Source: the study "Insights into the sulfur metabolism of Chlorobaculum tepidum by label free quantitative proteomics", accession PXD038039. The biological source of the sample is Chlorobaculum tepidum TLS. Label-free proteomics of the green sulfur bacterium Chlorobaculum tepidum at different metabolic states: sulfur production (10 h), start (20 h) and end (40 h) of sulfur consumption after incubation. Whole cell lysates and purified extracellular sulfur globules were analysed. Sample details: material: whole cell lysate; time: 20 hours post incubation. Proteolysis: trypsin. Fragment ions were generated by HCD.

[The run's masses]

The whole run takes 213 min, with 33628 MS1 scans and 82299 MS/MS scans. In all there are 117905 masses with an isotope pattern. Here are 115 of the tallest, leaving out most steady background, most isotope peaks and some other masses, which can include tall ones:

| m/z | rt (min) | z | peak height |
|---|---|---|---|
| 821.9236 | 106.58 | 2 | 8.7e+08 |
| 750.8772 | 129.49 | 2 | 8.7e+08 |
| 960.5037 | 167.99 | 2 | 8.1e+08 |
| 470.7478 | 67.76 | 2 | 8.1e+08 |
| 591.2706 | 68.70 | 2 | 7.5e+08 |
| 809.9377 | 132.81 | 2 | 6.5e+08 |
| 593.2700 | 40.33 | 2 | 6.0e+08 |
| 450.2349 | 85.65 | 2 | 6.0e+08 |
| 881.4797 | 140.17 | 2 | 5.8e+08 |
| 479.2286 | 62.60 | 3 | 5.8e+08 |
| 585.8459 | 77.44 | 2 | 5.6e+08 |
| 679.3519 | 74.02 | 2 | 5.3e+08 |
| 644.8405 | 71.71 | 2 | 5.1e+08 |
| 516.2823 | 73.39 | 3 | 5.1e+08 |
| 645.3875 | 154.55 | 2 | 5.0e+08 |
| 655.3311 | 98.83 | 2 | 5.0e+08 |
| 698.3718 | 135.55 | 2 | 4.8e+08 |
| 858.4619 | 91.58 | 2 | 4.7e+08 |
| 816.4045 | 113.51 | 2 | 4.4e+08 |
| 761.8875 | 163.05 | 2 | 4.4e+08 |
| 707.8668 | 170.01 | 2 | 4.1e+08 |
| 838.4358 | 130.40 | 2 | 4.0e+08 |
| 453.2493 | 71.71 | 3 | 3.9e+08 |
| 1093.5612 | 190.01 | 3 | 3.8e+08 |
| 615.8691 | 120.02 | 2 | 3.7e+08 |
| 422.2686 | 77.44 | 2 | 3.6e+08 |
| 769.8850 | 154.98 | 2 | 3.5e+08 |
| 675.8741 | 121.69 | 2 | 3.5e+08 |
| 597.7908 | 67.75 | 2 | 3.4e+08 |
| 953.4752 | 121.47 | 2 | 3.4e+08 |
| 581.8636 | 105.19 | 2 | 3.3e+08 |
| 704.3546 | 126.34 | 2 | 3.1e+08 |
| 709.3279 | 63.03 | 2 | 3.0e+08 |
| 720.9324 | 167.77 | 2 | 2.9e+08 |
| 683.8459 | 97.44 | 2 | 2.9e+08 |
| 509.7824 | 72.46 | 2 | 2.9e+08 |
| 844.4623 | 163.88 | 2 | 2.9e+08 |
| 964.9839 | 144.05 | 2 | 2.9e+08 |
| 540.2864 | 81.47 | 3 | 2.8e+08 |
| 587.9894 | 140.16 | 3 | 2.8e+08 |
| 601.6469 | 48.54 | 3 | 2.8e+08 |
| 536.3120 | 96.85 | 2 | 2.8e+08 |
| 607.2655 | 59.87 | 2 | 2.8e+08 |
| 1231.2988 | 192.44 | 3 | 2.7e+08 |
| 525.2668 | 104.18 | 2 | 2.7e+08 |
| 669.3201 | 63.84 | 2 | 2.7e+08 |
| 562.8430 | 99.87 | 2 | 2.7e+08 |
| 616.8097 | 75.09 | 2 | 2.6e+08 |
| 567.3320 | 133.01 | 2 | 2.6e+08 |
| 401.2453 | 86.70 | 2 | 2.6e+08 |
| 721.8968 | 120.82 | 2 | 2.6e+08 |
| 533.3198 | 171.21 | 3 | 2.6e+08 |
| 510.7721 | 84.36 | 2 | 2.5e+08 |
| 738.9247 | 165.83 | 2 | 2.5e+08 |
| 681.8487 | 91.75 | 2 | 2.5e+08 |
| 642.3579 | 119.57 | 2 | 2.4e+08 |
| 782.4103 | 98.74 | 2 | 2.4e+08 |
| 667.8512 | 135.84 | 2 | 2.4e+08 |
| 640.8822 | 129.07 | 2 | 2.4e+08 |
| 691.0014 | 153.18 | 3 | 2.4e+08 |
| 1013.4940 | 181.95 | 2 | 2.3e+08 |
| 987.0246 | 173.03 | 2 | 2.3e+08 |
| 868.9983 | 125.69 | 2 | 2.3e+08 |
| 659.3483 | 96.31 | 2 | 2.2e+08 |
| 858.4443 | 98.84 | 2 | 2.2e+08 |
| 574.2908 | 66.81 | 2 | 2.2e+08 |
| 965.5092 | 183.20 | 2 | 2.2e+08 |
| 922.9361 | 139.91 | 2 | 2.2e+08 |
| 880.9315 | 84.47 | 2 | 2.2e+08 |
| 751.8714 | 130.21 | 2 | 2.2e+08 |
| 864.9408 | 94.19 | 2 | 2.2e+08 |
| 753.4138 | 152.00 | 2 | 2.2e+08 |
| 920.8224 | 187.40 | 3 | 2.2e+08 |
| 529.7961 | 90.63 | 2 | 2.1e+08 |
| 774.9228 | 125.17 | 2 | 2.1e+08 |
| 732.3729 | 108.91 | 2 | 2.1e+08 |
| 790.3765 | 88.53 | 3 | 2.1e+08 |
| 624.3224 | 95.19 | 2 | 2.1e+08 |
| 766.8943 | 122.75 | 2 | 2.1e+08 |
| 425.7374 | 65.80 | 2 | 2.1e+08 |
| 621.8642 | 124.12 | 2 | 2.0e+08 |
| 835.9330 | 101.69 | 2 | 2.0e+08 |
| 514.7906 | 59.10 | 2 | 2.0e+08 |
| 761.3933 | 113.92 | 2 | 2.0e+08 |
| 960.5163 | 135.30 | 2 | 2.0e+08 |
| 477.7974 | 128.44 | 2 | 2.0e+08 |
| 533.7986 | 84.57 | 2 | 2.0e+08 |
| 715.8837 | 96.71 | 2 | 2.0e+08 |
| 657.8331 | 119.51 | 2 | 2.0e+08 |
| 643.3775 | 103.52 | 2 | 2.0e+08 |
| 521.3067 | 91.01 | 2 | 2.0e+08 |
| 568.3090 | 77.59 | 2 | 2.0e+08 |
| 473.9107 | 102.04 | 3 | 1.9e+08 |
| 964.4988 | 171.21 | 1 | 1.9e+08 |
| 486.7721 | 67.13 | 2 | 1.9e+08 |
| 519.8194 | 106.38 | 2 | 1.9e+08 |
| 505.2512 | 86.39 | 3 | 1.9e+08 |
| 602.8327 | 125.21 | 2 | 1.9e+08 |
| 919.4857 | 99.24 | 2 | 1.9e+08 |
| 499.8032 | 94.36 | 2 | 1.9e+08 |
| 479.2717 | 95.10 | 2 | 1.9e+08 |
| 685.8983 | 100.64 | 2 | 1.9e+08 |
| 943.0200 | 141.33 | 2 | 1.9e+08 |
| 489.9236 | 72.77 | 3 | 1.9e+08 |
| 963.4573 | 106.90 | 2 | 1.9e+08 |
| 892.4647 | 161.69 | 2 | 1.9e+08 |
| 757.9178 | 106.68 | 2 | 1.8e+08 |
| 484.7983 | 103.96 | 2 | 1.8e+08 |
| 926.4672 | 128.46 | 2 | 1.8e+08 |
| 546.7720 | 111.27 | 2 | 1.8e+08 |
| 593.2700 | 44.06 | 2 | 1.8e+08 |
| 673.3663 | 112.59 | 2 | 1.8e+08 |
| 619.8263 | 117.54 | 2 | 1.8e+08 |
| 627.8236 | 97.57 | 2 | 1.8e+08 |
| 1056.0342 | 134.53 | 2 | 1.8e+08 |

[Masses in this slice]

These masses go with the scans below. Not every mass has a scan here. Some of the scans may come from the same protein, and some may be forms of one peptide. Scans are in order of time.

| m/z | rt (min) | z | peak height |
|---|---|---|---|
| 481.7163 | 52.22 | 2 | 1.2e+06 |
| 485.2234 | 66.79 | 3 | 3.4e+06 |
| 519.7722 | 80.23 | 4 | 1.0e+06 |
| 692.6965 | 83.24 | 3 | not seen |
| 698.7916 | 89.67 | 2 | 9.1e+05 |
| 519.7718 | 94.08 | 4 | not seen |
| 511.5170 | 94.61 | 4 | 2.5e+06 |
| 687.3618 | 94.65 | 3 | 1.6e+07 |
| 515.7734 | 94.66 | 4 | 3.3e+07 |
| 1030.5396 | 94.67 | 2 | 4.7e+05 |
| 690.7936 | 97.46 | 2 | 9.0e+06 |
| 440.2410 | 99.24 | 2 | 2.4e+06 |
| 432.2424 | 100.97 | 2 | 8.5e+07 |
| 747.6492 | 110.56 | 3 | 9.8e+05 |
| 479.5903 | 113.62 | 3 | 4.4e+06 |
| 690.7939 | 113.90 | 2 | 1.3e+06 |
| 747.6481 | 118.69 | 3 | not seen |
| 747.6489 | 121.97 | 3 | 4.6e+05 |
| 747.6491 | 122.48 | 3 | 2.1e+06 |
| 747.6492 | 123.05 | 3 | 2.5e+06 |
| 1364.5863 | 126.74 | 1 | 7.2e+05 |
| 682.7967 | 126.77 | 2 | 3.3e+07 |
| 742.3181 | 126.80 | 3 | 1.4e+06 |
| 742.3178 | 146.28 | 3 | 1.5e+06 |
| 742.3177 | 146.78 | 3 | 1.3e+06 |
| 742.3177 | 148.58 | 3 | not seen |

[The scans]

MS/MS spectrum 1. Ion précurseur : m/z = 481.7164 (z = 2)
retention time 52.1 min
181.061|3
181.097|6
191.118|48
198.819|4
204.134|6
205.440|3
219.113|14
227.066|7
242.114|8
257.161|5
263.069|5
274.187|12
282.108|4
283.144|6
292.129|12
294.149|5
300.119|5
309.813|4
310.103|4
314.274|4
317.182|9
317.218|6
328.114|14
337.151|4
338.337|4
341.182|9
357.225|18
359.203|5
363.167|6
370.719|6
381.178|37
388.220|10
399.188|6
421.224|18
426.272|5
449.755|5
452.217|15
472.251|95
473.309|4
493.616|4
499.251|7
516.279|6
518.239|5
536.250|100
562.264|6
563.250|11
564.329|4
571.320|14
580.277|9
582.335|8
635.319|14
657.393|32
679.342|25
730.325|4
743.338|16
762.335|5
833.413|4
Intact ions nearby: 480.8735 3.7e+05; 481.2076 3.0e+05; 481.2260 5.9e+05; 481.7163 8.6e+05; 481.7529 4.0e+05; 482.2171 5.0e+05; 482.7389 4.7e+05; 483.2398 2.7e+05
Assigned peaks:
* 227.066 = b2
* 257.161 = y2-NH3
* 274.187 = y2
* 300.119 = a3
* 310.103 = b3-H2O
* 328.114 = b3
* 357.225 = y3-CH4SO
* 421.224 = y3
* 472.251 = y4-CH4SO
* 518.239 = y4-H2O
* 536.250 = y4
* 571.320 = y5-CH4SO
* 635.319 = y5
Best hit: [-17.0265]-QDTVDM[+15.9949]VR
Assignment confidence: 99%
Source protein: Sulfite reductase, dissimilatory-type, beta subunit (dsrB-1, Q8KE39)
Likely co-fragmented peptide: AFYQASM[+15.9949]K (2+), giving b2 219.113, y2 294.149, y3 381.178, y4 452.217, y5 580.277, y6 743.338

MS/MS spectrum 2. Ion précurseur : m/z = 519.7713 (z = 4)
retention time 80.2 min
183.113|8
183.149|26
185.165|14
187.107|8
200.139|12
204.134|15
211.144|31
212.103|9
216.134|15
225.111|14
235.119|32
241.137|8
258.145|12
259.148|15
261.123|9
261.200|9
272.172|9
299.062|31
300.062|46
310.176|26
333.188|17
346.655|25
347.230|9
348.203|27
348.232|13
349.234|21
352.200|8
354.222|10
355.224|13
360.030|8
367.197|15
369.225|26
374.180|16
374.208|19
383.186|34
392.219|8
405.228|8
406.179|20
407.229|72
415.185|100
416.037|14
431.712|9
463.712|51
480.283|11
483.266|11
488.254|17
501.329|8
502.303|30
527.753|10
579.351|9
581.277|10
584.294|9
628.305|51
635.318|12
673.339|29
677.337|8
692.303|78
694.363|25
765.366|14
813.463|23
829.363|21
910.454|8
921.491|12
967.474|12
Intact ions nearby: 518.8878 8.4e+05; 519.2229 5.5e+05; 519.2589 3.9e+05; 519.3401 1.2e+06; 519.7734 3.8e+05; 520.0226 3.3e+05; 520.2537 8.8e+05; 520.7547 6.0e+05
Assigned peaks:
* 216.134 = b2
* 272.172 = y2
* 352.200 = y3-NH3
* 369.225 = y3
* 483.266 = y4
* 635.318 = b12++
* 677.337 = y6-NH3
* 694.363 = y6
* 921.491 = y8
Best hit: SKPSTM[+15.9949]SLVAHNLPNNPPR
Assignment confidence: 90%
Source protein: Sulfite reductase, dissimilatory-type, beta subunit (dsrB-1, Q8KE39)

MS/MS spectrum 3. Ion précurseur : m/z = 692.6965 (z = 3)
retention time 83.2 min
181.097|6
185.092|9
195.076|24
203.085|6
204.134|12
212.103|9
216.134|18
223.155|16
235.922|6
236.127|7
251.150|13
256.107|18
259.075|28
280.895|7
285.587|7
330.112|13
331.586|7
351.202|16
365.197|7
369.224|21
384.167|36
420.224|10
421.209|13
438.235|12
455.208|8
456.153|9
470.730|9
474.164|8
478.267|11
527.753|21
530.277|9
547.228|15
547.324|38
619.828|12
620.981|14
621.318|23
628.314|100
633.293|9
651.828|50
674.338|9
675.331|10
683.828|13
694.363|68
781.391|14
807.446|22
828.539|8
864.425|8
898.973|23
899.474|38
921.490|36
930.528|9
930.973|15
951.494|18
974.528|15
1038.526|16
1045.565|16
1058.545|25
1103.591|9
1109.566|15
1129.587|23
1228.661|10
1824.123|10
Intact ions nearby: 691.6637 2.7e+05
Same neutral mass as scan 2, at another charge, but 3 min later. Recurring here: that scan's b2, y3, y6 and y8.
Assigned peaks:
* 216.134 = b2
* 369.224 = y3
* 620.981 = y17+++
* 621.318 = y17+++ iso1
* 633.293 = int(PSTM[+15.9949]SL)
* 694.363 = y6
* 807.446 = y7
* 898.973 = y17-CH4SO++
* 899.474 = y17-CH4SO++ iso1
* 921.490 = y8
* 930.973 = y17++
* 1058.545 = y9
* 1129.587 = y10
* 1228.661 = y11
Best hit: SKPSTM[+15.9949]SLVAHNLPNNPPR
Assignment confidence: 99%
Source protein: Sulfite reductase, dissimilatory-type, beta subunit (dsrB-1, Q8KE39)

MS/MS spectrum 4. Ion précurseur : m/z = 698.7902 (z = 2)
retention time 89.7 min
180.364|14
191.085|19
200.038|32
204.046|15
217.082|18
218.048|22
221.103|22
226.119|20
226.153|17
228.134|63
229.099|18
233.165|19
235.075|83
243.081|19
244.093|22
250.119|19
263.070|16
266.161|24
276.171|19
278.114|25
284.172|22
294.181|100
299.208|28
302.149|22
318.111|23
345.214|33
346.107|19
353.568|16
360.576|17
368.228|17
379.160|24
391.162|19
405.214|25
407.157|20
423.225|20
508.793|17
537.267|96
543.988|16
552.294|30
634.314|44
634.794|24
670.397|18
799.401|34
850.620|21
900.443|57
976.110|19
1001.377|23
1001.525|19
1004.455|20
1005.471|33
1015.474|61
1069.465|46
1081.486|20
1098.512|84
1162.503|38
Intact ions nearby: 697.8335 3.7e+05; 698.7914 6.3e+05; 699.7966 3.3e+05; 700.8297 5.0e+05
Assigned peaks:
* 235.075 = b2
* 276.171 = y2-H2O
* 294.181 = y2
* 318.111 = b3-CH4SO
* 391.162 = int(NEF)
* 405.214 = y3-H2O
* 407.157 = int(YNE)
* 423.225 = y3
* 537.267 = y4
* 799.401 = y6
* 900.443 = y7
* 1015.474 = y8
* 1098.512 = y9-CH4SO
* 1162.503 = y9
Best hit: SM[+15.9949]M[+15.9949]DTVYNEFK
Assignment confidence: 99%
Source protein: Sulfite reductase, dissimilatory-type, beta subunit (dsrB-1, Q8KE39)

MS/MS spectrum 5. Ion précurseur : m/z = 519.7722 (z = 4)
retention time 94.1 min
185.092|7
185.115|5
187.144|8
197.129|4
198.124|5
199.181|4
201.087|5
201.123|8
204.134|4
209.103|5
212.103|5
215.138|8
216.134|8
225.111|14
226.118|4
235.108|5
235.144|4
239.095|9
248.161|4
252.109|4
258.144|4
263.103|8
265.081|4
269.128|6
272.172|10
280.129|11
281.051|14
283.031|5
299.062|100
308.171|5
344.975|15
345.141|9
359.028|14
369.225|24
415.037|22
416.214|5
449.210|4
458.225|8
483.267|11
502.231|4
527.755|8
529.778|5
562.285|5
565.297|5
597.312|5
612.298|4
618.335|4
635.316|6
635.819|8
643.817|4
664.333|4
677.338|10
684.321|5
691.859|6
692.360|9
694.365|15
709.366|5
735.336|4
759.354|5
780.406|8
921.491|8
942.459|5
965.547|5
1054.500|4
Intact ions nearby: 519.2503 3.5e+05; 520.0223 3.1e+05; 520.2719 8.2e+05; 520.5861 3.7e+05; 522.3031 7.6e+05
Same precursor as scan 2, but 14 min later. The peaks in common include that scan's b2, b12++, y2, y3, y4, y6 and y8.
Assigned peaks:
* 185.115 = y3++
* 198.124 = b2-H2O
* 216.134 = b2
* 272.172 = y2
* 308.171 = int(VAH)
* 369.225 = y3
* 449.210 = int(TM[+15.9949]SL)
* 483.267 = y4
* 529.778 = y9++
* 565.297 = y10++
* 597.312 = y5
* 635.316 = b12++
* 635.819 = b12++ iso1
* 677.338 = y6-NH3
* 691.859 = b13++
* 692.360 = b13++ iso1
* 694.365 = y6
* 735.336 = b7
* 921.491 = y8
Best hit: SKPSTM[+15.9949]SLVAHNLPNNPPR
Assignment confidence: 99%
Source protein: Sulfite reductase, dissimilatory-type, beta subunit (dsrB-1, Q8KE39)

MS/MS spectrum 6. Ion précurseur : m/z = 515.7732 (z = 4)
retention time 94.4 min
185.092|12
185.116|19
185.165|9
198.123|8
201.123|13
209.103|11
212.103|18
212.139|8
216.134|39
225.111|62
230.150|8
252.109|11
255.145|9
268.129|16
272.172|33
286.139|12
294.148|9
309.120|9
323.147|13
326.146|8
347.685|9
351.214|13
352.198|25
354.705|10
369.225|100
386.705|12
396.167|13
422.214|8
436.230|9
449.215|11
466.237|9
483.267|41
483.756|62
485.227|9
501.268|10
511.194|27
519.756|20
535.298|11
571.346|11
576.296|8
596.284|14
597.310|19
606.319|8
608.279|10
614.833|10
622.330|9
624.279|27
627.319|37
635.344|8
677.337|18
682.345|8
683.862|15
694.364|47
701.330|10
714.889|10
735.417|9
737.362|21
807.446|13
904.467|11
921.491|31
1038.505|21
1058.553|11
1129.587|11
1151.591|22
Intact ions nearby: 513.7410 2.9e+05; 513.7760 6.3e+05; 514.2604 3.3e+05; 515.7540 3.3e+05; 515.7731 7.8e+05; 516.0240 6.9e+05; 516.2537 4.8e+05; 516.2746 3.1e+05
Against scan 2, the neutral mass is about 15.99 Da lighter. Recurring here: scan 2's b2, y2, y3, y4, y6 and y8. Moved by the same mass, divided by the ion's charge: that scan's b12++ to 627.319.
Assigned peaks:
* 185.092 = int(PS)
* 185.116 = y3++
* 198.123 = b2-H2O
* 201.123 = int(SL)
* 209.103 = int(AH)
* 212.103 = int(PN)
* 216.134 = b2
* 252.109 = int(HN)
* 255.145 = y2-NH3
* 268.129 = int(PST-H2O)
* 272.172 = y2
* 286.139 = int(PST)
* 323.147 = int(AHN)
* 326.146 = int(PNN)
* 347.685 = y6++
* 351.214 = y3-H2O
* 352.198 = y3-NH3
* 369.225 = y3
* 422.214 = int(VAHN)
* 436.230 = int(AHNL)
* 466.237 = y4-NH3
* 483.267 = y4
* 501.268 = b5
* 597.310 = y5
* 606.319 = y11-NH3++
* 614.833 = y11++
* 627.319 = b12++
* 677.337 = y6-NH3
* 683.862 = b13++
* 694.364 = y6
* 701.330 = b7-H2O
* 714.889 = y13++
* 807.446 = y7
* 904.467 = y8-NH3
* 921.491 = y8
* 1058.553 = y9
* 1129.587 = y10
Best hit: SKPSTMSLVAHNLPNNPPR
Assignment confidence: 99%
Source protein: Sulfite reductase, dissimilatory-type, beta subunit (dsrB-1, Q8KE39)

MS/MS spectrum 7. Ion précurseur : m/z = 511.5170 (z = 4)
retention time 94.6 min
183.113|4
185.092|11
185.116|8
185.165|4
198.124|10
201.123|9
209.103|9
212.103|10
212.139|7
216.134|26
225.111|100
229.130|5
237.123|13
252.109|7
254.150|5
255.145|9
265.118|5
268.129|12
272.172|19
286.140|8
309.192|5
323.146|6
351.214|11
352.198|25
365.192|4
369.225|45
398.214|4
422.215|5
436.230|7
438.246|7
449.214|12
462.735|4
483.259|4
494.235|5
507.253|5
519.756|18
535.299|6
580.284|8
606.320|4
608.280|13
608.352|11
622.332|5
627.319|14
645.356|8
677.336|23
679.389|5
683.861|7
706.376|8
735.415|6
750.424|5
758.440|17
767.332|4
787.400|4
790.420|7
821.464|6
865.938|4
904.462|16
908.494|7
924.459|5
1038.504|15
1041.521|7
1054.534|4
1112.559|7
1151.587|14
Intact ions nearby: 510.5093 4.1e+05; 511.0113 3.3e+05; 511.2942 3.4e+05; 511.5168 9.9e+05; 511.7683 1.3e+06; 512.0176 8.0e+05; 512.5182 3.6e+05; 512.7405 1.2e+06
Against scan 6, the neutral mass is about 17.02 Da lighter. Shared peaks include scan 6's b2, b12++, b13++, y2, y3 and y3++. Shifted by that mass: scan 6's y5 to 580.284, y6 to 677.336, y7 to 790.420, y8 to 904.462, y9 to 1041.521.
Assigned peaks:
* 183.113 = int(SL-H2O)
* 185.092 = int(PS)
* 185.116 = y3++
* 198.124 = b2-H2O
* 201.123 = int(SL)
* 209.103 = int(AH)
* 212.103 = int(PN)
* 216.134 = b2
* 225.111 = y4-NH3++
* 252.109 = int(HN)
* 255.145 = y2-NH3
* 268.129 = int(PST-H2O)
* 272.172 = y2
* 286.140 = int(PST)
* 323.146 = int(AHN)
* 351.214 = y3-H2O
* 352.198 = y3-NH3
* 365.192 = int(HNL)
* 369.225 = y3
* 422.215 = int(VAHN)
* 436.230 = int(AHNL)
* 449.214 = y4-NH3
* 483.259 = b5-H2O
* 580.284 = y5
* 606.320 = y11++
* 627.319 = b12++
* 677.336 = y6
* 683.861 = b13++
* 706.376 = y13++
* 790.420 = y7
* 865.938 = y16++
* 904.462 = y8
* 1041.521 = y9
* 1112.559 = y10
Best hit: SKPSTMSLVAHNLPNN[-17.0265]PPR
Assignment confidence: 70%
Alternatives: SKPSTMSLVAHNLPN[-17.0265]NPPR (prob. 5%)
Source protein: Sulfite reductase, dissimilatory-type, beta subunit (dsrB-1, Q8KE39), if the peptide is right

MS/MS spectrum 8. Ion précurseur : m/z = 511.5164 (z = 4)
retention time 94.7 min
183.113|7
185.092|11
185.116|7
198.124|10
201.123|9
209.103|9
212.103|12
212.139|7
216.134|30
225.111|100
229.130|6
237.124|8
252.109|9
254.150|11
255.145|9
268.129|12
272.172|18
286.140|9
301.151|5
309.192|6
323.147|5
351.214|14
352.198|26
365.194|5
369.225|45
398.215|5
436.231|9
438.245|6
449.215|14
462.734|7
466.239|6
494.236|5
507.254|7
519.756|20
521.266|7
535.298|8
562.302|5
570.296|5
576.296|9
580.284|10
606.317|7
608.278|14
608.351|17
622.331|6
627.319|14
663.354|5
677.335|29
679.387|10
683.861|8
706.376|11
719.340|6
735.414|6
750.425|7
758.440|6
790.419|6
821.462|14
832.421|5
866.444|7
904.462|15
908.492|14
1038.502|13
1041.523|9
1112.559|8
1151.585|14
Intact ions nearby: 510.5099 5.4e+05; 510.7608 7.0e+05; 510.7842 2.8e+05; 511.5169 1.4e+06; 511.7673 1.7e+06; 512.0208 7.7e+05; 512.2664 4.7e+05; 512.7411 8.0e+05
Against scan 6, this peptide measures about 17.03 Da lighter. Recurring here: scan 6's b2, b12++, b13++, y2, y3 and y3++. Moved by the same mass: scan 6's y4 to 466.239, y5 to 580.284, y6 to 677.335, y7 to 790.419, y8 to 904.462.
Assigned peaks:
* 183.113 = int(SL-H2O)
* 185.092 = int(PS)
* 185.116 = y3++
* 198.124 = b2-H2O
* 201.123 = int(SL)
* 209.103 = int(AH)
* 212.103 = int(PN)
* 216.134 = b2
* 225.111 = y4-NH3++
* 252.109 = int(HN)
* 255.145 = y2-NH3
* 268.129 = int(PST-H2O)
* 272.172 = y2
* 286.140 = int(PST)
* 323.147 = int(AHN)
* 351.214 = y3-H2O
* 352.198 = y3-NH3
* 365.194 = int(HNL)
* 369.225 = y3
* 436.231 = int(AHNL)
* 449.215 = y4-NH3
* 466.239 = y4
* 521.266 = y9++
* 570.296 = b11++
* 580.284 = y5
* 606.317 = y11++
* 627.319 = b12++
* 677.335 = y6
* 683.861 = b13++
* 706.376 = y13++
* 719.340 = b7
* 790.419 = y7
* 832.421 = b8
* 904.462 = y8
* 1041.523 = y9
* 1112.559 = y10
Best hit: SKPSTMSLVAHNLPNN[-17.0265]PPR
Assignment confidence: 65%
Alternatives: SKPSTMSLVAHNLPN[-17.0265]NPPR (prob. 5%)
Source protein: Sulfite reductase, dissimilatory-type, beta subunit (dsrB-1, Q8KE39), if the peptide is right

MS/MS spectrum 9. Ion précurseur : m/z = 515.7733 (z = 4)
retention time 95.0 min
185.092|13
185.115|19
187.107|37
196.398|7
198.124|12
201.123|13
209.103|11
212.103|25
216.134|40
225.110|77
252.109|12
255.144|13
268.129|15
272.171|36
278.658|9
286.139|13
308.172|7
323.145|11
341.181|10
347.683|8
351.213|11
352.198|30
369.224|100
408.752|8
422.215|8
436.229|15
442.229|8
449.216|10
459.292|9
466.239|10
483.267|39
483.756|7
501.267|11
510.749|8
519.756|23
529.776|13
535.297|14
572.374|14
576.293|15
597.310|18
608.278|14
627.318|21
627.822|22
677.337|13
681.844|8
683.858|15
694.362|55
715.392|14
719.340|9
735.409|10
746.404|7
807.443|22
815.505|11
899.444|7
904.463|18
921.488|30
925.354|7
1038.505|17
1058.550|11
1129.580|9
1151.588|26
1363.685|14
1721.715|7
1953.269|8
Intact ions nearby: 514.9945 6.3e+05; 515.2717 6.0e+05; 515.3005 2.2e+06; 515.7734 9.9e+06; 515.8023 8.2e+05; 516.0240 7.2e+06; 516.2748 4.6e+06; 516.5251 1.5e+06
The same precursor as scan 6. The peaks in common include scan 6's y4, y5, y6, y6++, y7, y8, y9 and y10.
Assigned peaks:
* 185.092 = int(PS)
* 185.115 = y3++
* 198.124 = b2-H2O
* 201.123 = int(SL)
* 209.103 = int(AH)
* 212.103 = int(PN)
* 216.134 = b2
* 252.109 = int(HN)
* 255.144 = y2-NH3
* 268.129 = int(PST-H2O)
* 272.171 = y2
* 286.139 = int(PST)
* 308.172 = int(VAH)
* 323.145 = int(AHN)
* 347.683 = y6++
* 351.213 = y3-H2O
* 352.198 = y3-NH3
* 369.224 = y3
* 422.215 = int(VAHN)
* 436.229 = int(AHNL)
* 466.239 = y4-NH3
* 483.267 = y4
* 501.267 = b5
* 529.776 = y9++
* 597.310 = y5
* 627.318 = b12++
* 627.822 = b12++ iso1
* 677.337 = y6-NH3
* 683.858 = b13++
* 694.362 = y6
* 719.340 = b7
* 807.443 = y7
* 904.463 = y8-NH3
* 921.488 = y8
* 1058.550 = y9
* 1129.580 = y10
Best hit: SKPSTMSLVAHNLPNNPPR
Assignment confidence: 99%
Source protein: Sulfite reductase, dissimilatory-type, beta subunit (dsrB-1, Q8KE39)

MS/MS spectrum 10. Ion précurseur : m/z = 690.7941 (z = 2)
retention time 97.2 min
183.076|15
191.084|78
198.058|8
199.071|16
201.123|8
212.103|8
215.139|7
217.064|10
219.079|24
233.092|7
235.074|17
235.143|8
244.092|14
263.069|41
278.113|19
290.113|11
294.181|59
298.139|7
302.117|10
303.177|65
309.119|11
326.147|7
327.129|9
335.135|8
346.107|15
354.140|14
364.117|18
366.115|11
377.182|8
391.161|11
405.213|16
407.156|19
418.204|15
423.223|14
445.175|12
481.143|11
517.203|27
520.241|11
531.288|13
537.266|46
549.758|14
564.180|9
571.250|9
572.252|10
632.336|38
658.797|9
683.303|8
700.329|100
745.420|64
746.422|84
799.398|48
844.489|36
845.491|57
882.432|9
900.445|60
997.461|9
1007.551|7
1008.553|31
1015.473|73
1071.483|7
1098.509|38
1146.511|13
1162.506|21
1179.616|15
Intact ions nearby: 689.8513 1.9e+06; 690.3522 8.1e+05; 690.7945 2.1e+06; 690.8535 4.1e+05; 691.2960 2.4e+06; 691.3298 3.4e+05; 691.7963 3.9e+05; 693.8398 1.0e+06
Against scan 4, this peptide measures about 15.99 Da lighter. Recurring here: that scan's b2, y2, y3, y4, y6, y7 and y8. Shifted by that mass: that scan's y9 to 1146.511.
Assigned peaks:
* 217.064 = b2-H2O
* 235.074 = b2
* 294.181 = y2
* 302.117 = b3-CH4SO
* 366.115 = b3
* 377.182 = int(VYN)
* 391.161 = int(NEF)
* 405.213 = y3-H2O
* 407.156 = int(YNE)
* 423.223 = y3
* 481.143 = b4
* 520.241 = y4-NH3
* 537.266 = y4
* 564.180 = b5-H2O
* 658.797 = parent-CH4SO++
* 683.303 = y5-NH3
* 700.329 = y5
* 799.398 = y6
* 882.432 = y7-H2O
* 900.445 = y7
* 997.461 = y8-H2O
* 1015.473 = y8
* 1146.511 = y9
Best hit: SM[+15.9949]MDTVYNEFK
Assignment confidence: 55%
Alternatives: SMM[+15.9949]DTVYNEFK (prob. 45%)
Source protein: Sulfite reductase, dissimilatory-type, beta subunit (dsrB-1, Q8KE39)

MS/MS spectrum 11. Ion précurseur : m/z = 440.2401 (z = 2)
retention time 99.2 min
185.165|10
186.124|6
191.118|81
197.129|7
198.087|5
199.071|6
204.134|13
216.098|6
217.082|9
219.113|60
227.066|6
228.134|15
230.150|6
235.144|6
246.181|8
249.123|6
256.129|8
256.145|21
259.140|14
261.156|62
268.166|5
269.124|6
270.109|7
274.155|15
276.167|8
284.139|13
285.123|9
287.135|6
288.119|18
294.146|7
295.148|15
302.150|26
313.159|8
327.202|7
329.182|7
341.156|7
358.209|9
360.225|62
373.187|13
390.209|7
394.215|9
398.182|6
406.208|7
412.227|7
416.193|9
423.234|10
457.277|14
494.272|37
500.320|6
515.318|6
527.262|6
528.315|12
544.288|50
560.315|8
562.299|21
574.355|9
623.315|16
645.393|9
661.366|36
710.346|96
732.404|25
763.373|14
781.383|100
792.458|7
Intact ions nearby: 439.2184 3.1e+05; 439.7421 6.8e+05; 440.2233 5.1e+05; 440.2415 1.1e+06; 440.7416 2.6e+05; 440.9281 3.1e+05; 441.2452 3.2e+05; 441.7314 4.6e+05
Assigned peaks:
* 186.124 = y2-H2O
* 191.118 = a2
* 204.134 = y2
* 219.113 = b2
* 261.156 = y3
* 360.225 = y4
* 373.187 = int(AVW[+15.9949])
* 416.193 = int(W[+15.9949]VGG)
* 562.299 = y5
* 661.366 = y6
* 732.404 = y7
Best hit: FAVW[+15.9949]VGGK
Assignment confidence: 90%
Source protein: Sulfite reductase, dissimilatory-type, beta subunit (dsrB-1, Q8KE39)

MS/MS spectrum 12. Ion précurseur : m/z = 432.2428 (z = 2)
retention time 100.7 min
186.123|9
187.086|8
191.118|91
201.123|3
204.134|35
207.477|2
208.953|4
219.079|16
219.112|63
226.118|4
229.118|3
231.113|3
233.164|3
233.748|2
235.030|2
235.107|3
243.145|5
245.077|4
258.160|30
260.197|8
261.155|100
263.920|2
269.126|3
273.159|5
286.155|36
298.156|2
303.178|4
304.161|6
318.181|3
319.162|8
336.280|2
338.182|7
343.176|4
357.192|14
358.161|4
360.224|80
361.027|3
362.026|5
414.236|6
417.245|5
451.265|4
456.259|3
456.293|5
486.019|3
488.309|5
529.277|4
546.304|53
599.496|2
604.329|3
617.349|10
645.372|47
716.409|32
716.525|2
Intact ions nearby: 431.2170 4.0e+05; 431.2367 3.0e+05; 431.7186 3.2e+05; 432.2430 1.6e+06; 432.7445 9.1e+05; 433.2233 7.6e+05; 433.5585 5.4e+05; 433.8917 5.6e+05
Against scan 11, the neutral mass is about 15.99 Da lighter. Recurring here: scan 11's b2, y2, y3 and y4. Moved by the same mass: scan 11's y5 to 546.304, y6 to 645.372, y7 to 716.409.
Assigned peaks:
* 186.123 = y2-H2O
* 191.118 = a2
* 204.134 = y2
* 219.112 = b2
* 243.145 = y3-H2O
* 258.160 = int(VW-CO)
* 261.155 = y3
* 286.155 = int(VW)
* 318.181 = b3
* 343.176 = int(WVG)
* 357.192 = int(AVW)
* 360.224 = y4
* 456.259 = int(AVWV)
* 529.277 = y5-NH3
* 546.304 = y5
* 645.372 = y6
* 716.409 = y7
Best hit: FAVWVGGK
Assignment confidence: 99%
Source protein: Sulfite reductase, dissimilatory-type, beta subunit (dsrB-1, Q8KE39)

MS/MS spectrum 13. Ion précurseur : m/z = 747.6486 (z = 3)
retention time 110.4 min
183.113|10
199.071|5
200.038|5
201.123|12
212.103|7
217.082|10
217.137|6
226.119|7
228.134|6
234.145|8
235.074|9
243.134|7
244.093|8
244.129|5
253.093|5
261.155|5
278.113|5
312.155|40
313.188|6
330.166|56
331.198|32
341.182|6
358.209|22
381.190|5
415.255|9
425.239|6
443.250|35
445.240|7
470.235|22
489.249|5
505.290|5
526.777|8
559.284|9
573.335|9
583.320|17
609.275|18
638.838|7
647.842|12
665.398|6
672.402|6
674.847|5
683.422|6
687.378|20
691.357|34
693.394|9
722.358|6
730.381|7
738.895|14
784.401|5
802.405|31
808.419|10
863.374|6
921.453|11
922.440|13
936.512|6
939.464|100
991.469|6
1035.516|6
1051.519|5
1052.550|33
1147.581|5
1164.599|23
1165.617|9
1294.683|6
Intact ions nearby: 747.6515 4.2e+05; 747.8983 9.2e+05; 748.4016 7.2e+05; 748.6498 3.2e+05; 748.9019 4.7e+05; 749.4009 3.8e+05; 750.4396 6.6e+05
Assigned peaks:
* 235.074 = b2
* 244.129 = y2-NH3
* 261.155 = y2
* 341.182 = y3-NH3
* 358.209 = y3
* 489.249 = y4
* 863.374 = y7
* 991.469 = y8
Best hit: SM[+15.9949]M[+15.9949]DTVYNEFKDMQMPNK
Assignment confidence: 90%
Source protein: Sulfite reductase, dissimilatory-type, beta subunit (dsrB-1, Q8KE39)

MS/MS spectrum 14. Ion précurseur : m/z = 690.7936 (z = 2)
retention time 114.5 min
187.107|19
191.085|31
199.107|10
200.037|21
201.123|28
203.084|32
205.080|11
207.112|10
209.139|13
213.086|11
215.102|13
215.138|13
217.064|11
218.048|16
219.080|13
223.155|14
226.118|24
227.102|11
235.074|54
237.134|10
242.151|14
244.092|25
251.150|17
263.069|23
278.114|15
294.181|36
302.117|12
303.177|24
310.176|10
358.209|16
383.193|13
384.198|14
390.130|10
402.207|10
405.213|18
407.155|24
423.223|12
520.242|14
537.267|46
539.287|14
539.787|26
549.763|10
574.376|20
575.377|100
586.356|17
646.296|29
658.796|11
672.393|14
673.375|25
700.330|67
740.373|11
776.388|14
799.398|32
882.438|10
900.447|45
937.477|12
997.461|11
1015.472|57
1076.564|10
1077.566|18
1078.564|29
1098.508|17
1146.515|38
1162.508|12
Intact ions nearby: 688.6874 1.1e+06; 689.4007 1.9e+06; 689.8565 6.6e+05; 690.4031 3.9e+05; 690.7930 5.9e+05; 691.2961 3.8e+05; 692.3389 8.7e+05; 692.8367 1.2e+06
Against scan 4, this peptide measures about 15.99 Da lighter. Recurring here: that scan's b2, y2, y3, y4, y6, y7 and y8. Shifted by that mass: that scan's y9 to 1146.515.
Assigned peaks:
* 217.064 = b2-H2O
* 235.074 = b2
* 294.181 = y2
* 302.117 = b3-CH4SO
* 405.213 = y3-H2O
* 407.155 = int(YNE)
* 423.223 = y3
* 520.242 = y4-NH3
* 537.267 = y4
* 658.796 = parent-CH4SO++
* 700.330 = y5
* 799.398 = y6
* 882.438 = y7-H2O
* 900.447 = y7
* 997.461 = y8-H2O
* 1015.472 = y8
* 1146.515 = y9
Best hit: SM[+15.9949]MDTVYNEFK
Assignment confidence: 99%
Source protein: Sulfite reductase, dissimilatory-type, beta subunit (dsrB-1, Q8KE39)

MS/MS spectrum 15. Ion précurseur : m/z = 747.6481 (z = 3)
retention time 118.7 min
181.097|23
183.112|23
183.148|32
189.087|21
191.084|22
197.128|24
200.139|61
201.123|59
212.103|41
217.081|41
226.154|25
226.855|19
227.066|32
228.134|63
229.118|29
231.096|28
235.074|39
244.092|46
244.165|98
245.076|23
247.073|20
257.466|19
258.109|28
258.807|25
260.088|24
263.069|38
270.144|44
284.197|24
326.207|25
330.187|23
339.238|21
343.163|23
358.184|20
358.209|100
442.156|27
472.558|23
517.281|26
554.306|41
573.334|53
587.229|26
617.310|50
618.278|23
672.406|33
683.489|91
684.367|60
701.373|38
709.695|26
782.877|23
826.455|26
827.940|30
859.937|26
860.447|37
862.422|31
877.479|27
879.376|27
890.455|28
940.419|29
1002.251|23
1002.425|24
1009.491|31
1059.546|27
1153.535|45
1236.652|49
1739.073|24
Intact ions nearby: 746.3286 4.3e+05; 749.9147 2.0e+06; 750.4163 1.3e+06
Assigned peaks:
* 235.074 = b2
* 358.209 = y3
* 617.310 = y5
* 879.376 = y7
Best hit: SM[+15.9949]MDTVYNEFKDM[+15.9949]QMPNK
Assignment confidence: 50%
Source protein: Sulfite reductase, dissimilatory-type, beta subunit (dsrB-1, Q8KE39), if the peptide is right

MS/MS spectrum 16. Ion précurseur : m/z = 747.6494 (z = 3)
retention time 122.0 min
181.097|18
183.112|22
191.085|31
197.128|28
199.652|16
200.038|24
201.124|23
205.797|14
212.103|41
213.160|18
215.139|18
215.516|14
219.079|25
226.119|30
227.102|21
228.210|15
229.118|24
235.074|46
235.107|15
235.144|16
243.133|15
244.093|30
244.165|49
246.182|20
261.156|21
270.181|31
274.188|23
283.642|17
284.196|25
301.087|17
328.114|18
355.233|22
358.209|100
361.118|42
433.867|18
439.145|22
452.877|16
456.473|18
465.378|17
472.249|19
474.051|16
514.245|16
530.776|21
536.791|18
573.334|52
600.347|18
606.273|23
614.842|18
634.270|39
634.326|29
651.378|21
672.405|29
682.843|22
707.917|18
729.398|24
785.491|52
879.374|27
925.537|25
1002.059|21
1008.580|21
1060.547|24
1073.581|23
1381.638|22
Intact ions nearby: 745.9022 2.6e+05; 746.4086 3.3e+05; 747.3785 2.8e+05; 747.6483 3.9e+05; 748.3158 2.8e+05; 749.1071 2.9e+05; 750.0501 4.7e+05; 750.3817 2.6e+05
Assigned peaks:
* 235.074 = b2
* 261.156 = y2
* 358.209 = y3
* 879.374 = y7
Best hit: SM[+15.9949]MDTVYNEFKDM[+15.9949]QMPNK
Assignment confidence: 25%
Alternatives: SM[+15.9949]MDTVYNEFKDMQM[+15.9949]PNK (prob. 15%); SMM[+15.9949]DTVYNEFKDM[+15.9949]QMPNK (prob. 10%); SMM[+15.9949]DTVYNEFKDMQM[+15.9949]PNK (prob. 5%)
Source protein: Sulfite reductase, dissimilatory-type, beta subunit (dsrB-1, Q8KE39), if the peptide is right

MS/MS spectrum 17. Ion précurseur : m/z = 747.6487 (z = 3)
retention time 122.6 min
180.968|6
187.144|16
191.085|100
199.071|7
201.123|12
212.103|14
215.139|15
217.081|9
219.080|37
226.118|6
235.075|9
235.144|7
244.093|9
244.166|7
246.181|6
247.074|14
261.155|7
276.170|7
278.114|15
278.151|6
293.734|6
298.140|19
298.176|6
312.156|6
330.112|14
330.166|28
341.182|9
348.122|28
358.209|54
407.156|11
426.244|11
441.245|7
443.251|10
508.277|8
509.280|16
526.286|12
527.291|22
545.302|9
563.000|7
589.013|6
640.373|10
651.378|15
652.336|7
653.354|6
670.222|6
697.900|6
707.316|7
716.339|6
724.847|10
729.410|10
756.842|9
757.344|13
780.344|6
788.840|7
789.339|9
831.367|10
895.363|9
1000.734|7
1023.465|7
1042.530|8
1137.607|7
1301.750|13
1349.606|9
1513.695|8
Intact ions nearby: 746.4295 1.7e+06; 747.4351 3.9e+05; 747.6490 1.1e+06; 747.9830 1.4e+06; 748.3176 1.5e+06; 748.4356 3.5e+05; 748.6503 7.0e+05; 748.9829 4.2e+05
Assigned peaks:
* 191.085 = a2
* 219.080 = b2
* 261.155 = y2
* 330.112 = int(MDT-H2O)
* 341.182 = y3-NH3
* 348.122 = int(MDT)
* 358.209 = y3
* 407.156 = int(YNE)
* 441.245 = y4-CH4SO
* 707.316 = y11++
* 716.339 = y6-CH4SO
* 756.842 = y12-CH4SO++
* 757.344 = y12-CH4SO++ iso1
* 780.344 = y6
* 788.840 = y12++
* 789.339 = y12++ iso1
* 831.367 = y7-CH4SO
* 895.363 = y7
* 1023.465 = y8
Best hit: SMMDTVYNEFKDM[+15.9949]QM[+15.9949]PNK
Assignment confidence: 90%
Source protein: Sulfite reductase, dissimilatory-type, beta subunit (dsrB-1, Q8KE39)

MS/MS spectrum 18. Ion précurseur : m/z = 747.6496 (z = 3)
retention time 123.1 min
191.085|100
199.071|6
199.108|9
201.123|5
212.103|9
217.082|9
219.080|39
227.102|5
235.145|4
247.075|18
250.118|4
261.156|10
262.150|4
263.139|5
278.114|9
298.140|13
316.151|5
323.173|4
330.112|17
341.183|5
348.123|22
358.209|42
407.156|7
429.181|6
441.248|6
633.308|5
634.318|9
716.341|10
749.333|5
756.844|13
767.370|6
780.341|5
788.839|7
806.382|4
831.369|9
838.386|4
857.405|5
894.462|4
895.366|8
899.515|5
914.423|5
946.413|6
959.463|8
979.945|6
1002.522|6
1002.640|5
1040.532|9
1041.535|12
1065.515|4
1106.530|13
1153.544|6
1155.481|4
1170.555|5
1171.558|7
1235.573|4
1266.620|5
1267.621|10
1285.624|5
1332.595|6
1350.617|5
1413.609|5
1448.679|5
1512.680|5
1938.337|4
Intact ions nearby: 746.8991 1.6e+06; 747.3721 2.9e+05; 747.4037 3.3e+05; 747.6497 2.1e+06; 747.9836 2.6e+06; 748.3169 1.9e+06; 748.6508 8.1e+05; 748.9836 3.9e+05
Same precursor as scan 17. Shared peaks include that scan's b2, y2, y3, y6, y7 and y12++.
Assigned peaks:
* 191.085 = a2
* 219.080 = b2
* 261.156 = y2
* 298.140 = int(DTV-H2O)
* 316.151 = int(DTV)
* 330.112 = int(MDT-H2O)
* 341.183 = y3-NH3
* 348.123 = int(MDT)
* 358.209 = y3
* 407.156 = int(YNE)
* 441.248 = y4-CH4SO
* 633.308 = y5
* 716.341 = y6-CH4SO
* 756.844 = y12-CH4SO++
* 780.341 = y6
* 788.839 = y12++
* 806.382 = y13-CH4SO++
* 831.369 = y7-CH4SO
* 838.386 = y13++
* 895.366 = y7
* 946.413 = y15++
* 959.463 = y8-CH4SO
* 1106.530 = y9-CH4SO
* 1235.573 = y10-CH4SO
* 1413.609 = y11
* 1512.680 = y12-CH4SO
Best hit: SMMDTVYNEFKDM[+15.9949]QM[+15.9949]PNK
Assignment confidence: 99%
Source protein: Sulfite reductase, dissimilatory-type, beta subunit (dsrB-1, Q8KE39)

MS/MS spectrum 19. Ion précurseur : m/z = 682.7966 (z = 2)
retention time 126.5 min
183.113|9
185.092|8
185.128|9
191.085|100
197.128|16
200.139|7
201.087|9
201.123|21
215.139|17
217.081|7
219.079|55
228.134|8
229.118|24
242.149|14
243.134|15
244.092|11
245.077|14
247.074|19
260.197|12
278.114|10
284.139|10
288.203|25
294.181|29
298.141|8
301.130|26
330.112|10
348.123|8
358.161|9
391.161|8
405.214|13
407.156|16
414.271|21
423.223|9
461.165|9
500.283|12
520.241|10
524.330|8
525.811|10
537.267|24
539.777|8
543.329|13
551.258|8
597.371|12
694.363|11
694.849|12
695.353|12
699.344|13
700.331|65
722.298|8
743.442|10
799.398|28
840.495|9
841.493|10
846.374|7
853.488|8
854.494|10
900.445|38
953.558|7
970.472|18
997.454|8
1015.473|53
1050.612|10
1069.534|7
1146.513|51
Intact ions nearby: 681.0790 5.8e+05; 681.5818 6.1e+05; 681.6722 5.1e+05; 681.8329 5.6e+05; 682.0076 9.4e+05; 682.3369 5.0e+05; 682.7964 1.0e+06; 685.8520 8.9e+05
Against scan 14, this peptide measures about 15.99 Da lighter. The peaks in common include scan 14's y2, y3, y4, y5, y6, y7, y8 and y9. Moved by the same mass: that scan's b2 to 219.079.
Assigned peaks:
* 183.113 = int(TV-H2O)
* 191.085 = a2
* 201.123 = int(TV)
* 217.081 = int(DT)
* 219.079 = b2
* 244.092 = int(NE)
* 247.074 = int(MD)
* 278.114 = int(YN)
* 294.181 = y2
* 330.112 = int(MDT-H2O)
* 348.123 = int(MDT)
* 391.161 = int(NEF)
* 405.214 = y3-H2O
* 407.156 = int(YNE)
* 423.223 = y3
* 520.241 = y4-NH3
* 537.267 = y4
* 700.331 = y5
* 799.398 = y6
* 900.445 = y7
* 997.454 = y8-H2O
* 1015.473 = y8
* 1146.513 = y9
Best hit: SMMDTVYNEFK
Assignment confidence: 99%
Source protein: Sulfite reductase, dissimilatory-type, beta subunit (dsrB-1, Q8KE39)
Likely co-fragmented peptide: YHIEGVMGPDEFHEELPGSGKPGLK (4+), giving y2 260.197, b2 301.130, y4 414.271, b6 699.344, y8 743.442, y9 840.495

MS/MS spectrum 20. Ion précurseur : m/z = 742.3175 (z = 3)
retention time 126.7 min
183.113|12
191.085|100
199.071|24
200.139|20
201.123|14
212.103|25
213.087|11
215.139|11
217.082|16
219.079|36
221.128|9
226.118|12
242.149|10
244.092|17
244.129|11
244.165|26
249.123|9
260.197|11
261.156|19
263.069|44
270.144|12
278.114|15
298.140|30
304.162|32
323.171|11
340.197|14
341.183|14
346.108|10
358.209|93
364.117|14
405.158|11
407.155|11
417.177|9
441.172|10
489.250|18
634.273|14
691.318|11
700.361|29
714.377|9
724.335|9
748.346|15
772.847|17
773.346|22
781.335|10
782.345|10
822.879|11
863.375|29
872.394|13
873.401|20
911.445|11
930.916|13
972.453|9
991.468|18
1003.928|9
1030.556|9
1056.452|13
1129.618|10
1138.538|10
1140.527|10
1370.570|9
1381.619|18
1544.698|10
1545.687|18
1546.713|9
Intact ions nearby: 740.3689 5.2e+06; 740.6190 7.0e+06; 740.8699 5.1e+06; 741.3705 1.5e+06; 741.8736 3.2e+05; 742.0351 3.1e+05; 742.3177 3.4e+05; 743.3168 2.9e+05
Against scan 13, this peptide measures about 15.99 Da lighter. Recurring here: scan 13's y2, y3, y4, y7 and y8. Shifted by that mass: scan 13's b2 to 219.079.
Assigned peaks:
* 191.085 = a2
* 219.079 = b2
* 244.129 = y2-NH3
* 261.156 = y2
* 340.197 = y3-H2O
* 341.183 = y3-NH3
* 346.108 = int(M[+15.9949]DT-H2O)
* 358.209 = y3
* 364.117 = int(M[+15.9949]DT)
* 407.155 = int(YNE)
* 489.250 = y4
* 691.318 = y11++
* 748.346 = y6
* 772.847 = y12++
* 773.346 = y12++ iso1
* 863.375 = y7
* 991.468 = y8
* 1003.928 = y16++
* 1138.538 = y9
* 1381.619 = y11
* 1544.698 = y12
Best hit: SMM[+15.9949]DTVYNEFKDMQMPNK
Assignment confidence: 99%
Source protein: Sulfite reductase, dissimilatory-type, beta subunit (dsrB-1, Q8KE39)

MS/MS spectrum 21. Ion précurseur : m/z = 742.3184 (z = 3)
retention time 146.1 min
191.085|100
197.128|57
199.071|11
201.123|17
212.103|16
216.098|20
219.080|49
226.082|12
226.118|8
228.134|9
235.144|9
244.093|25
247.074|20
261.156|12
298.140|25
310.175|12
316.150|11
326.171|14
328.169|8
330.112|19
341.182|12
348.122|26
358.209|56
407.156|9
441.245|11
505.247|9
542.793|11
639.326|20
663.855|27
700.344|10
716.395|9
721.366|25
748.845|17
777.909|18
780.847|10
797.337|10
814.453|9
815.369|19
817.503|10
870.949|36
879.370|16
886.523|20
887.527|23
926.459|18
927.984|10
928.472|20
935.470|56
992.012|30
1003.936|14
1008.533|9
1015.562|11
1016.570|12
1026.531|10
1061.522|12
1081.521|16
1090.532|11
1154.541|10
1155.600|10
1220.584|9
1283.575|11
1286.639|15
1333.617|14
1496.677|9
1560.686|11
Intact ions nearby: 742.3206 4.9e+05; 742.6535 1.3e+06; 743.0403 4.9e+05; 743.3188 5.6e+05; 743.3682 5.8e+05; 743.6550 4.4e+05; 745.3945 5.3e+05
The same precursor as scan 20, but 19 min later. A modification may sit on another residue here, which would move the fragments between the two sites. Recurring here: that scan's b2, y2, y3 and y16++.
Assigned peaks:
* 191.085 = a2
* 219.080 = b2
* 261.156 = y2
* 298.140 = int(DTV-H2O)
* 316.150 = int(DTV)
* 330.112 = int(MDT-H2O)
* 341.182 = y3-NH3
* 348.122 = int(MDT)
* 358.209 = y3
* 407.156 = int(YNE)
* 441.245 = y4-CH4SO
* 505.247 = y4
* 700.344 = y6-CH4SO
* 748.845 = y12-CH4SO++
* 780.847 = y12++
* 815.369 = y7-CH4SO
* 879.370 = y7
* 1003.936 = y16++
* 1090.532 = y9-CH4SO
* 1154.541 = y9
* 1283.575 = y10
* 1333.617 = y11-CH4SO
* 1496.677 = y12-CH4SO
* 1560.686 = y12
Best hit: SMMDTVYNEFKDMQM[+15.9949]PNK
Assignment confidence: 75%
Alternatives: SMMDTVYNEFKDM[+15.9949]QMPNK (prob. 10%)
Source protein: Sulfite reductase, dissimilatory-type, beta subunit (dsrB-1, Q8KE39)

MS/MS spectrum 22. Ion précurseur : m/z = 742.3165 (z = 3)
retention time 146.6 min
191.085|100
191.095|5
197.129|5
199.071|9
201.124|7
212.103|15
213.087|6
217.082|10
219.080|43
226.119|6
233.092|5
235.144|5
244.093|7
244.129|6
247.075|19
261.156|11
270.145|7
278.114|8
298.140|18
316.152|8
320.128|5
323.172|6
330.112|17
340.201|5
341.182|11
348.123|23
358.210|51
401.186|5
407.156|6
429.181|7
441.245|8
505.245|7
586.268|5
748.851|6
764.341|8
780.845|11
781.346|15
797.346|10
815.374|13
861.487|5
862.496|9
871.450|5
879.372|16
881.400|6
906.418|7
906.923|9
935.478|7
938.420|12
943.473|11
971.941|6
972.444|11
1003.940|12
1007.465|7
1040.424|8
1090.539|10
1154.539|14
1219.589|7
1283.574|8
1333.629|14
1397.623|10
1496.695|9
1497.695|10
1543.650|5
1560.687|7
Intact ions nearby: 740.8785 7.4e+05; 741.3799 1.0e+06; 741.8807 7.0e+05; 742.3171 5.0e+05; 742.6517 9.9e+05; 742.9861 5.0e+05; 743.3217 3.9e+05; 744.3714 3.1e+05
Same precursor as scan 20, but 20 min later. A modification may sit on another residue here, which would move the fragments between the two sites. Shared peaks include that scan's b2, y2, y3 and y16++.
Assigned peaks:
* 191.085 = a2
* 199.071 = int(DT-H2O)
* 201.124 = int(TV)
* 212.103 = int(PN)
* 217.082 = int(DT)
* 219.080 = b2
* 244.093 = int(NE)
* 244.129 = y2-NH3
* 247.075 = int(MD)
* 261.156 = y2
* 278.114 = int(YN)
* 298.140 = int(DTV-H2O)
* 316.152 = int(DTV)
* 330.112 = int(MDT-H2O)
* 340.201 = y3-H2O
* 341.182 = y3-NH3
* 348.123 = int(MDT)
* 358.210 = y3
* 407.156 = int(YNE)
* 441.245 = y4-CH4SO
* 505.245 = y4
* 748.851 = y12-CH4SO++
* 764.341 = y6
* 780.845 = y12++
* 781.346 = y12++ iso1
* 815.374 = y7-CH4SO
* 879.372 = y7
* 906.418 = y15-CH4SO++
* 906.923 = y15-CH4SO++ iso1
* 938.420 = y15++
* 943.473 = y8-CH4SO
* 971.941 = y16-CH4SO++
* 972.444 = y16-CH4SO++ iso1
* 1003.940 = y16++
* 1007.465 = y8
* 1090.539 = y9-CH4SO
* 1154.539 = y9
* 1219.589 = y10-CH4SO
* 1283.574 = y10
* 1333.629 = y11-CH4SO
* 1397.623 = y11
* 1496.695 = y12-CH4SO
* 1497.695 = y12-CH4SO iso1
* 1543.650 = y12-NH3
* 1560.687 = y12
Best hit: SMMDTVYNEFKDMQM[+15.9949]PNK
Assignment confidence: 90%
Alternatives: SMMDTVYNEFKDM[+15.9949]QMPNK (prob. 10%)
Source protein: Sulfite reductase, dissimilatory-type, beta subunit (dsrB-1, Q8KE39)

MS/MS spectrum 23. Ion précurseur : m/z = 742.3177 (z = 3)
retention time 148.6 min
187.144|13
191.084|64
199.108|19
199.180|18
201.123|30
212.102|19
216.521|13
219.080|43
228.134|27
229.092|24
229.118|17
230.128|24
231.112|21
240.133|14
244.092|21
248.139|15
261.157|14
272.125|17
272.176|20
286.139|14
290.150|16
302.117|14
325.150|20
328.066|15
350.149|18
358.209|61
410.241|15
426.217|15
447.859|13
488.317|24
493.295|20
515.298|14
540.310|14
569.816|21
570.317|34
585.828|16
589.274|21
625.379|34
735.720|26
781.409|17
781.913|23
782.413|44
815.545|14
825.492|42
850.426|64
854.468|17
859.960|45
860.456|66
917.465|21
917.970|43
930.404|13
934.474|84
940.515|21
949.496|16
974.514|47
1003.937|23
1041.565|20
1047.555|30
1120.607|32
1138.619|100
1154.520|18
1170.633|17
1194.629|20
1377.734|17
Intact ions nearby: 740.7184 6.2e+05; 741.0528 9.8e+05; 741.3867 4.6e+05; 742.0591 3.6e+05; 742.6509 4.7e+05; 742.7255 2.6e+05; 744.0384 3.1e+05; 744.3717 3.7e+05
Assigned peaks:
* 191.084 = a2
* 219.080 = b2
* 261.157 = y2
* 358.209 = y3
* 1003.937 = y16++
* 1154.520 = y9
Best hit: SMMDTVYNEFKDM[+15.9949]QMPNK
Assignment confidence: 40%
Alternatives: SMMDTVYNEFKDMQM[+15.9949]PNK (prob. 15%)
Source protein: Sulfite reductase, dissimilatory-type, beta subunit (dsrB-1, Q8KE39), if the peptide is right
Likely co-fragmented peptide: AAFFLGLQGEQFR (2+), giving b3 290.150, y8 934.474, y9 1047.555, y10 1194.629

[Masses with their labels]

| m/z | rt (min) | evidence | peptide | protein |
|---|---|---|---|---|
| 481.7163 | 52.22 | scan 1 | [-17.0265]-QDTVDM[+15.9949]VR | dsrB-1 |
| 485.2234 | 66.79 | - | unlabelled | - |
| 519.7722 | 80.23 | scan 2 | SKPSTM[+15.9949]SLVAHNLPNNPPR | dsrB-1 |
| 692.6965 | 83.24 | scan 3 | SKPSTM[+15.9949]SLVAHNLPNNPPR | dsrB-1 |
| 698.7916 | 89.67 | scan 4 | SM[+15.9949]M[+15.9949]DTVYNEFK | dsrB-1 |
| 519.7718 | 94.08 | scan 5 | SKPSTM[+15.9949]SLVAHNLPNNPPR | dsrB-1 |
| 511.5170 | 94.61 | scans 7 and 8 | SKPSTMSLVAHNLPNN[-17.0265]PPR (uncertain) | dsrB-1, if the peptide is right |
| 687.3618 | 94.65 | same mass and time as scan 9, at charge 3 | SKPSTMSLVAHNLPNNPPR | dsrB-1 |
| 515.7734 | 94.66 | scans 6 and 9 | SKPSTMSLVAHNLPNNPPR | dsrB-1 |
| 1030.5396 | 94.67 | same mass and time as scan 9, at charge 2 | SKPSTMSLVAHNLPNNPPR | dsrB-1 |
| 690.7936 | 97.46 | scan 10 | SM[+15.9949]MDTVYNEFK (site uncertain) | dsrB-1 |
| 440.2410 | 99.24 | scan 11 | FAVW[+15.9949]VGGK | dsrB-1 |
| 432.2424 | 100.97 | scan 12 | FAVWVGGK | dsrB-1 |
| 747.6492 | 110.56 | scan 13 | SM[+15.9949]M[+15.9949]DTVYNEFKDMQMPNK | dsrB-1 |
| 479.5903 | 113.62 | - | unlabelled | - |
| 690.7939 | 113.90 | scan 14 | SM[+15.9949]MDTVYNEFK | dsrB-1 |
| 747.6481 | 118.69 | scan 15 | SM[+15.9949]MDTVYNEFKDM[+15.9949]QMPNK (only a guess) | dsrB-1, if the peptide is right |
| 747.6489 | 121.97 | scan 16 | SM[+15.9949]MDTVYNEFKDM[+15.9949]QMPNK (only a guess) | dsrB-1, if the peptide is right |
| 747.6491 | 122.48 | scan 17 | SMMDTVYNEFKDM[+15.9949]QM[+15.9949]PNK | dsrB-1 |
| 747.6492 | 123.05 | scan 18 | SMMDTVYNEFKDM[+15.9949]QM[+15.9949]PNK | dsrB-1 |
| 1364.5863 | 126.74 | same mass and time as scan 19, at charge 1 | SMMDTVYNEFK | dsrB-1 |
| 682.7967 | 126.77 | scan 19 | SMMDTVYNEFK | dsrB-1 |
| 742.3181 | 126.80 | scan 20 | SMM[+15.9949]DTVYNEFKDMQMPNK | dsrB-1 |
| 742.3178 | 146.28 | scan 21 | SMMDTVYNEFKDMQM[+15.9949]PNK (site uncertain) | dsrB-1 |
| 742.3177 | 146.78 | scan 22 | SMMDTVYNEFKDMQM[+15.9949]PNK (site uncertain) | dsrB-1 |
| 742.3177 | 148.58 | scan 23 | SMMDTVYNEFKDM[+15.9949]QMPNK (only a guess) | dsrB-1, if the peptide is right |

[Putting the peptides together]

- Scans 1, 2, 3, 4, 5, 6, 9, 10, 11, 12, 13, 14, 17, 18, 19, 20, 21 and 22: 5 peptides of Sulfite reductase, dissimilatory-type, beta subunit (dsrB-1, Q8KE39). These scans cover residues 64-71, 149-166, 260-267 and 273-291 of its 359 residues. Scans 7, 8, 15, 16 and 23 may belong here too.